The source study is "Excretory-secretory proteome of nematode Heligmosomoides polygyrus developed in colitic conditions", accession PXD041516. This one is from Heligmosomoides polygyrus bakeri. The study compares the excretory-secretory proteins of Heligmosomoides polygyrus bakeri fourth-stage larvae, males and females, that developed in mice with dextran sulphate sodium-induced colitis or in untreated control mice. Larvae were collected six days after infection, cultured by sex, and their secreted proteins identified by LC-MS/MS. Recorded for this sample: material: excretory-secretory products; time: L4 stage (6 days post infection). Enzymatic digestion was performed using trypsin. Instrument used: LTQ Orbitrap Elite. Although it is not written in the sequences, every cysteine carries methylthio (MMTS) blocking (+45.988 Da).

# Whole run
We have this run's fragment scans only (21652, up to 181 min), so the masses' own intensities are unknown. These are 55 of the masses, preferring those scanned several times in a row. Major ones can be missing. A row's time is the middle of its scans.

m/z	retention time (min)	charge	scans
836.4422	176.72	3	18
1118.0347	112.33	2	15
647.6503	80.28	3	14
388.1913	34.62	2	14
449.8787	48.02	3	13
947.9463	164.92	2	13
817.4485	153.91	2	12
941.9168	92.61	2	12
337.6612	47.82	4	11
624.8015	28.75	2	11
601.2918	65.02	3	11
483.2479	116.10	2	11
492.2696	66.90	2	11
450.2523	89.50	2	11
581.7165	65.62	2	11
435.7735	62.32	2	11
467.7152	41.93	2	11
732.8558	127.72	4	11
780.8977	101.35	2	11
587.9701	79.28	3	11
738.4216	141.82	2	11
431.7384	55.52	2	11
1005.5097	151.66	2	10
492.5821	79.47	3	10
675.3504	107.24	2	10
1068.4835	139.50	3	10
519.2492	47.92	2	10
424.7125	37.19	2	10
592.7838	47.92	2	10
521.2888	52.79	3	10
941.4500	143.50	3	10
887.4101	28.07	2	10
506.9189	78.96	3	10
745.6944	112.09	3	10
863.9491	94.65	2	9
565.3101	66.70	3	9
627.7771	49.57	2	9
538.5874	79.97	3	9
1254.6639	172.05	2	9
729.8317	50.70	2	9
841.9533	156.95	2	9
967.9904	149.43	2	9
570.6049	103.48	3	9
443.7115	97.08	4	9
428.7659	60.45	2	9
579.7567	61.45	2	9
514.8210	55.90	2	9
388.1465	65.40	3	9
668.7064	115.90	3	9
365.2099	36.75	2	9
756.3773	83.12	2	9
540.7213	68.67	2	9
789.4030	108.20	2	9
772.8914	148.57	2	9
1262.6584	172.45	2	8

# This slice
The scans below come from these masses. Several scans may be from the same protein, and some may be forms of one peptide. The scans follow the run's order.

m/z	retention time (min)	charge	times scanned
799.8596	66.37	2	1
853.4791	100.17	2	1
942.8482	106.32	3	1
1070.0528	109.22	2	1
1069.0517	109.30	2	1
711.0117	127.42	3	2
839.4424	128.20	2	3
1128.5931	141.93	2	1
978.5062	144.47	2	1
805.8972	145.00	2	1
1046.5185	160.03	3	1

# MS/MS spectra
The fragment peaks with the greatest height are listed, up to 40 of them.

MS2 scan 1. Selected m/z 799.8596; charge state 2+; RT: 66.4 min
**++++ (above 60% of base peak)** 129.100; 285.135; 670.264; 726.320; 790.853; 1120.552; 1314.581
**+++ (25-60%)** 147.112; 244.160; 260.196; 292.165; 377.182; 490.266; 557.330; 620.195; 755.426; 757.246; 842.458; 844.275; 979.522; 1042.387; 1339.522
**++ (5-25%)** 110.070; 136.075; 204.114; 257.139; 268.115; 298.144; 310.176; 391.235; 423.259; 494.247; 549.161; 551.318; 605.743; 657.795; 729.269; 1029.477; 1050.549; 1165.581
Peak labels: 147.112 y1 +K; 260.196 y2 +I; 557.330 y5 +PAE; 755.426 y7 +PT; 842.458 y8 +S; 979.522 y9 +H; 490.266 y9^2; 1050.549 y10 +A; 1165.581 y11 +D; 1314.581 y12 +C; 657.795 y12^2; 726.320 y13^2 +H; 285.135 b2 +FH; 549.161 b4 +CD; 620.195 b5 +A; 757.246 b6 +H; 844.275 b7 +S; 1042.387 b9 +PT; 605.743 b11^2 +PA; 1339.522 b12 +E; 670.264 b12^2; 257.139 a2; 790.853 parent-H2O^2; 110.070 immonium H
Interpretation: FHCDAHSPTPAEIK (99%)

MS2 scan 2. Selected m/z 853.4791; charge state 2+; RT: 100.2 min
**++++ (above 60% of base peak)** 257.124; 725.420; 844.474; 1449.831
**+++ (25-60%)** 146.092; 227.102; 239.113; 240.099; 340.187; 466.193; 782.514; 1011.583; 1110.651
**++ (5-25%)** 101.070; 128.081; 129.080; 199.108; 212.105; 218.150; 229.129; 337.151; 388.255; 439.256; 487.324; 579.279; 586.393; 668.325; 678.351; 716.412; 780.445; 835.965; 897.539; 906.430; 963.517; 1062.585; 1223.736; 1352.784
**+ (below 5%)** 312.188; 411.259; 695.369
Peak labels: 218.150 y2 +AK; 388.255 y4 +GL; 487.324 y5 +V; 586.393 y6 +V; 782.514 y8 +PV; 897.539 y9 +D; 1011.583 y10 +N; 1110.651 y11 +V; 1223.736 y12 +L; 1352.784 y13 +E; 1449.831 y14 +P; 725.420 y14^2; 257.124 b2 +QQ; 695.369 b6; 716.412 y14-H2O^2; 780.445 y15-H2O^2; 239.113 b2-H2O; 240.099 b2-NH3; 337.151 b3-NH3; 466.193 b4-NH3; 579.279 b5-NH3; 678.351 b6-NH3; 906.430 b8-H2O; 101.070 a1; 229.129 a2; 844.474 parent-H2O^2; 199.108 int. PE-CO; 227.102 int. PE; 340.187 int. PEL; 439.256 int. PELV; 668.325 int. PELVND
Interpretation: QQPELVNDPVVVGLAK (99%)

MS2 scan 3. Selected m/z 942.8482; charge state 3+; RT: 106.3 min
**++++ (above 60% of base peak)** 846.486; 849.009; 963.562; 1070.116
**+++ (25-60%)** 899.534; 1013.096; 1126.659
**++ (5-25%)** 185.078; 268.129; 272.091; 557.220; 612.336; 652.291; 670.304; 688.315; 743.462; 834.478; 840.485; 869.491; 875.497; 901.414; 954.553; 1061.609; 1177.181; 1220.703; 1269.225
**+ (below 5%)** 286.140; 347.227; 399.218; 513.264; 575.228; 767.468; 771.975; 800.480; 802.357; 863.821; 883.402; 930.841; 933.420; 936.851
Peak labels: 347.227 y3 +TVK; 743.462 y14^2; 771.975 y15^2 +G; 800.480 y16^2 +G; 849.009 y17^2 +P; 899.534 y18^2 +T; 963.562 y19^2 +Q; 1013.096 y20^2 +V; 1070.116 y21^2 +N; 1126.659 y22^2 +L; 1177.181 y23^2 +T; 1220.703 y24^2 +S; 1269.225 y25^2 +P; 846.486 y25^3; 875.497 y26^3 +S; 575.228 b6; 688.315 b7 +L; 802.357 b8 +N; 954.553 y19-H2O^2; 1061.609 y21-NH3^2; 272.091 b3-H2O; 557.220 b6-H2O; 670.304 b7-H2O; 936.851 parent-H2O^3; 268.129 int. PST-H2O; 286.140 int. PST; 513.264 int. PSTLN; 612.336 int. PSTLNV
Interpretation: DSSPSTLNVQTPGGPPRPVATPPLLTVK (90%)

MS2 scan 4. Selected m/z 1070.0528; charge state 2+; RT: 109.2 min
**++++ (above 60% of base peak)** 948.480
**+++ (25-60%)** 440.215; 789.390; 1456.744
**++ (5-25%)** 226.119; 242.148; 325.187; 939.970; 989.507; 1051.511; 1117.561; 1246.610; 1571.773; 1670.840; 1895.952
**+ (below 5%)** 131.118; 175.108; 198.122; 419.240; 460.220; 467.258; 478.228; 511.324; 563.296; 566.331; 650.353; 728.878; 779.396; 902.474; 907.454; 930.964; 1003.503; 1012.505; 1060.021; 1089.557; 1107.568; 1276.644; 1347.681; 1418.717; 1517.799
Peak labels: 419.240 y3 +PFR; 563.296 y5 +GS; 789.390 y7 +PE; 902.474 y8 +I; 989.507 y9 +S; 1117.561 y10 +Q; 1246.610 y11 +E; 1456.744 y13 +PI; 728.878 y13^2; 1571.773 y14 +D; 1670.840 y15 +V; 1895.952 y17 +PQ; 948.480 y17^2; 1012.505 y18^2 +Q; 242.148 b2 +LQ; 467.258 b4 +PQ; 566.331 b5 +V; 939.970 y17-NH3^2; 1003.503 b9-NH3; 198.122 int. QP-CO; 226.119 int. QP; 325.187 int. PQV; 440.215 int. PQVD; 650.353 int. PQVDPI
Interpretation: LQPQVDPIEQSIPEGSPFR with an M+2 precursor (99%)

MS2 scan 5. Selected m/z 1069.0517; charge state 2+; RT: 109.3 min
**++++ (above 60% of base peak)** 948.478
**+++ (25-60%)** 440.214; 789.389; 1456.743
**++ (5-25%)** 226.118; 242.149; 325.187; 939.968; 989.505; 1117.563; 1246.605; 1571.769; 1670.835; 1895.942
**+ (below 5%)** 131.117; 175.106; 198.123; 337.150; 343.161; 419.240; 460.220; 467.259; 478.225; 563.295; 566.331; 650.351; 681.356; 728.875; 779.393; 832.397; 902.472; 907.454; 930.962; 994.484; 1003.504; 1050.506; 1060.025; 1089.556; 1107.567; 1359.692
Peak labels: 419.240 y3 +PFR; 563.295 y5 +GS; 789.389 y7 +PE; 902.472 y8 +I; 989.505 y9 +S; 1117.563 y10 +Q; 1246.605 y11 +E; 1359.692 y12 +I; 1456.743 y13 +P; 728.875 y13^2; 1571.769 y14 +D; 1670.835 y15 +V; 1895.942 y17 +PQ; 948.478 y17^2; 242.149 b2 +LQ; 467.259 b4 +PQ; 566.331 b5 +V; 681.356 b6 +D; 939.968 y17-NH3^2; 1003.504 b9-NH3; 198.123 int. QP-CO; 226.118 int. QP; 325.187 int. PQV; 343.161 int. QVD; 440.214 int. PQVD; 650.351 int. PQVDPI
Interpretation: LQPQVDPIEQSIPEGSPFR (99%)

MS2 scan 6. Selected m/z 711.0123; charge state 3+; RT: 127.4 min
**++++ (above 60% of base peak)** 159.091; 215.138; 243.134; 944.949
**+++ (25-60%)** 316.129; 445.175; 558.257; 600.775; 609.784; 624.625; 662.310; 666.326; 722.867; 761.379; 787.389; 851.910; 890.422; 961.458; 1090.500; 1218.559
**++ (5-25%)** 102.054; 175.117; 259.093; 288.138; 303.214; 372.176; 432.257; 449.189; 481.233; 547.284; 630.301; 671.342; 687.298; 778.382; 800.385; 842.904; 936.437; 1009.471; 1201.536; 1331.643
Peak labels: 175.117 y1 +R; 303.214 y2 +K; 432.257 y3 +E; 547.284 y4 +D; 662.310 y5 +D; 761.379 y6 +V; 890.422 y7 +E; 961.458 y8 +A; 481.233 y8^2; 1090.500 y9 +E; 1218.559 y10 +Q; 609.784 y10^2; 1331.643 y11 +I; 666.326 y11^2; 722.867 y12^2 +L; 787.389 y13^2 +E; 851.910 y14^2 +E; 944.949 y15^2 +W; 630.301 y15^3; 1009.471 y16^2 +E; 243.134 b2 +LE; 558.257 b4 +WE; 687.298 b5 +E; 800.385 b6 +L; 1201.536 y10-NH3; 600.775 y10-H2O^2; 778.382 y13-H2O^2; 842.904 y14-H2O^2; 936.437 y15-NH3^2; 215.138 a2; 259.093 int. EE; 316.129 int. EW; 372.176 int. EEL; 445.175 int. EWE; 102.054 immonium E; 159.091 immonium W
Interpretation: LEWEELIQEAEVDDEKR (99%)

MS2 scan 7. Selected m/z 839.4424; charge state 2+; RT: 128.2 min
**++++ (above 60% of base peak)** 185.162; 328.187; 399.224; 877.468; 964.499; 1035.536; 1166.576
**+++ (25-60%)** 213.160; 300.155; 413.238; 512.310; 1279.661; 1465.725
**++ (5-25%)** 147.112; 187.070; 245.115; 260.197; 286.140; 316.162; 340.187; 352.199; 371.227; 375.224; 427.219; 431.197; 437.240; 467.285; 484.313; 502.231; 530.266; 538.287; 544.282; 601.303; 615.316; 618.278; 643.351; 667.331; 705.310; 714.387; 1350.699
Peak labels: 147.112 y1 +K; 260.197 y2 +L; 375.224 y3 +D; 538.287 y4 +Y; 667.331 y5 +E; 877.468 y7 +PL; 964.499 y8 +S; 1035.536 y9 +A; 1166.576 y10 +M; 1279.661 y11 +L; 1350.699 y12 +A; 1465.725 y13 +D; 213.160 b2 +LV; 328.187 b3 +D; 399.224 b4 +A; 512.310 b5 +L; 643.351 b6 +M; 714.387 b7 +A; 371.227 a4; 484.313 a5; 187.070 int. DA; 286.140 int. VDA; 300.155 int. DAL; 340.187 int. PLE; 427.219 int. SPLE; 431.197 int. DALM; 618.278 int. PLEYD
Interpretation: LVDALMASPLEYDLK (99%)

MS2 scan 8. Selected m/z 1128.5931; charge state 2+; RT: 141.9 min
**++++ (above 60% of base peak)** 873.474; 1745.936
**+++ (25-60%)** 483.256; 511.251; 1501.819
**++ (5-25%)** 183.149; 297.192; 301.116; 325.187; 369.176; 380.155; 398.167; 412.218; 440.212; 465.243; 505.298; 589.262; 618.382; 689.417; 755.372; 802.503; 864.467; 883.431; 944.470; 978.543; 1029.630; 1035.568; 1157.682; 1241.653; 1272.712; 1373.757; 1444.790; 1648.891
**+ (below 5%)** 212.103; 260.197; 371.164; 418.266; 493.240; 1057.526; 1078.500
Peak labels: 260.197 y2 +LK; 418.266 y4 +SA; 505.298 y5 +S; 618.382 y6 +I; 689.417 y7 +A; 802.503 y8 +L; 1029.630 y11 +GGI; 1157.682 y12 +Q; 1272.712 y13 +D; 1373.757 y14 +T; 1444.790 y15 +A; 1501.819 y16 +G; 1648.891 y17 +F; 1745.936 y18 +P; 873.474 y18^2; 978.543 y20^2 +PI; 1035.568 y22^2 +GG; 301.116 b4; 398.167 b5 +P; 511.251 b6 +I; 755.372 b8 +PF; 883.431 b10 +GA; 864.467 y18-H2O^2; 380.155 b5-H2O; 493.240 b6-H2O; 483.256 a6; 212.103 int. GGP; 325.187 int. GGPI; 589.262 int. PFGATD
Interpretation: ADGGPIPFGATDQGGILAISSALK (99%)

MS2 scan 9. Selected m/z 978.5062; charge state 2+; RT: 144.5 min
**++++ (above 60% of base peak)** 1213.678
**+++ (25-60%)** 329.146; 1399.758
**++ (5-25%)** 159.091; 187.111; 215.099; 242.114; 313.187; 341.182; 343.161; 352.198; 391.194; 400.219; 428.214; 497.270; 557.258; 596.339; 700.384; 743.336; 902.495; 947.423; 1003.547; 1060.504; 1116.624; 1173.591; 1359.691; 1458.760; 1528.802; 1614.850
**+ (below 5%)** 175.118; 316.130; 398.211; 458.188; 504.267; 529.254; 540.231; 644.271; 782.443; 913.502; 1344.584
Peak labels: 175.118 y1 +R; 391.194 y3 +SE; 902.495 y8; 1003.547 y9 +T; 1116.624 y10 +L; 1213.678 y11 +P; 1399.758 y12 +W; 700.384 y12^2; 1528.802 y13 +E; 329.146 b3 +DVN; 428.214 b4 +V; 557.258 b5 +E; 743.336 b6 +W; 540.231 b5-NH3; 187.111 a2; 400.219 a4; 313.187 int. VNV; 316.130 int. EW; 343.161 int. NVE; 159.091 immonium W
Interpretation: DVNVEWPLTDAVIISER (99%)

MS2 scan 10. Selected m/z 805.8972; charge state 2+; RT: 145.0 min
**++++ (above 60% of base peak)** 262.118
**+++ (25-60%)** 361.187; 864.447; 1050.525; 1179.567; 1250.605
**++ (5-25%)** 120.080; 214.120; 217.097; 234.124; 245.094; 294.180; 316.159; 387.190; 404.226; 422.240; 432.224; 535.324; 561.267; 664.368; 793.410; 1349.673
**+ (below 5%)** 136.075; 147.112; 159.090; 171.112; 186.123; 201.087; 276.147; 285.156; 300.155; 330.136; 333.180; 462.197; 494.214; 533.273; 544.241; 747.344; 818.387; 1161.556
Peak labels: 147.112 y1 +K; 294.180 y2 +F; 422.240 y3 +Q; 535.324 y4 +L; 664.368 y5 +E; 793.410 y6 +E; 864.447 y7 +A; 1050.525 y8 +W; 1179.567 y9 +E; 1250.605 y10 +A; 1349.673 y11 +V; 262.118 b2 +FN; 361.187 b3 +V; 432.224 b4 +A; 561.267 b5 +E; 747.344 b6 +W; 818.387 b7 +A; 404.226 y3-H2O; 1161.556 y9-H2O; 245.094 b2-NH3; 544.241 b5-NH3; 234.124 a2; 533.273 a5; 171.112 int. VA; 186.123 int. NV-CO; 201.087 int. AE; 214.120 int. NV; 285.156 int. NVA; 300.155 int. VAE; 120.080 immonium F; 159.090 immonium W
Interpretation: FNVAEWAEELQFK (99%)

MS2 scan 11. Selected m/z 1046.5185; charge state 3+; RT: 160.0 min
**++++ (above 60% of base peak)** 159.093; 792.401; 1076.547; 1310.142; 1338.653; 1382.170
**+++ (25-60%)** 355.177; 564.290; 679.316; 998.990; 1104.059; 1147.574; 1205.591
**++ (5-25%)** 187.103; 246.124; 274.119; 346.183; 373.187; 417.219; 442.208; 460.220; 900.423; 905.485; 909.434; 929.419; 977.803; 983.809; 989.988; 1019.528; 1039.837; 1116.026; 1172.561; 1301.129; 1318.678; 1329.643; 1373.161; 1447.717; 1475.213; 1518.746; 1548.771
Peak labels: 346.183 y3 +NGR; 417.219 y4 +A; 564.290 y5 +F; 679.316 y6 +D; 792.401 y7 +L; 905.485 y8 +I; 1019.528 y9 +N; 1076.547 y10 +G; 1205.591 y11 +E; 1318.678 y12 +L; 1447.717 y13 +E; 1548.771 y14 +T; 998.990 y18^2; 1104.059 y20^2 +PL; 1147.574 y21^2 +S; 1310.142 y24^2 +PNN; 1338.653 y25^2 +G; 1382.170 y26^2 +S; 1475.213 y27^2 +W; 983.809 y27^3; 373.187 b3 +VSW; 460.220 b4 +S; 929.419 b9; 909.434 b17^2; 1116.026 b21^2; 1172.561 b22^2 +I; 989.988 y18-H2O^2; 1301.129 y24-H2O^2; 1329.643 y25-H2O^2; 1373.161 y26-H2O^2; 355.177 b3-H2O; 442.208 b4-H2O; 900.423 b17-H2O^2; 1039.837 parent-H2O^3; 246.124 int. SW-CO; 274.119 int. SW; 159.093 immonium W
Interpretation: VSWSGPNNSPLPHDVTELEGNILDFANGR with an M+2 precursor (90%)

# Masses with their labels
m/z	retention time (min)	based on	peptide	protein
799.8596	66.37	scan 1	FHCDAHSPTPAEIK	Basement membrane proteoglycan (A0A183FI25)
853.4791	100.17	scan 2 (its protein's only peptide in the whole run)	QQPELVNDPVVVGLAK	Aldo_ket_red domain-containing protein (A0A183G6P1) (rests on one peptide)
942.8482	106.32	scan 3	DSSPSTLNVQTPGGPPRPVATPPLLTVK	Basement membrane proteoglycan (A0A183FI25)
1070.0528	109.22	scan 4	LQPQVDPIEQSIPEGSPFR with an M+2 precursor	Basement membrane proteoglycan (A0A183FI25)
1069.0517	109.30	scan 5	LQPQVDPIEQSIPEGSPFR	Basement membrane proteoglycan (A0A183FI25)
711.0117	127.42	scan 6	LEWEELIQEAEVDDEKR	Follistatin-like domain-containing protein (A0A8L8JYV7)
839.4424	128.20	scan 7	LVDALMASPLEYDLK	Annexin (A0A3P8E4E5)
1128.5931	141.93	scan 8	ADGGPIPFGATDQGGILAISSALK	Basement membrane proteoglycan (A0A183FI25)
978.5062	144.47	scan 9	DVNVEWPLTDAVIISER	Thymidine diphospho-4-keto-rhamnose 3,5-epimerase (A0A3P8AJ48)
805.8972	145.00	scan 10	FNVAEWAEELQFK	Thymidine diphospho-4-keto-rhamnose 3,5-epimerase (A0A3P8AJ48)
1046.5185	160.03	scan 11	VSWSGPNNSPLPHDVTELEGNILDFANGR with an M+2 precursor	Basement membrane proteoglycan (A0A183FI25)

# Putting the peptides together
- Scans 1, 3, 4, 5, 8 and 11: 5 peptides of Basement membrane proteoglycan (HPBE_LOCUS6494, A0A183FI25). These scans cover residues 153-171, 289-312, 331-358, 365-378 and 470-498 of its 964 residues.
- Scans 9 and 10: 2 peptides of Thymidine diphospho-4-keto-rhamnose 3,5-epimerase (HPBE_LOCUS13355, A0A3P8AJ48). These scans cover residues 42-54 and 162-178 of its 192 residues.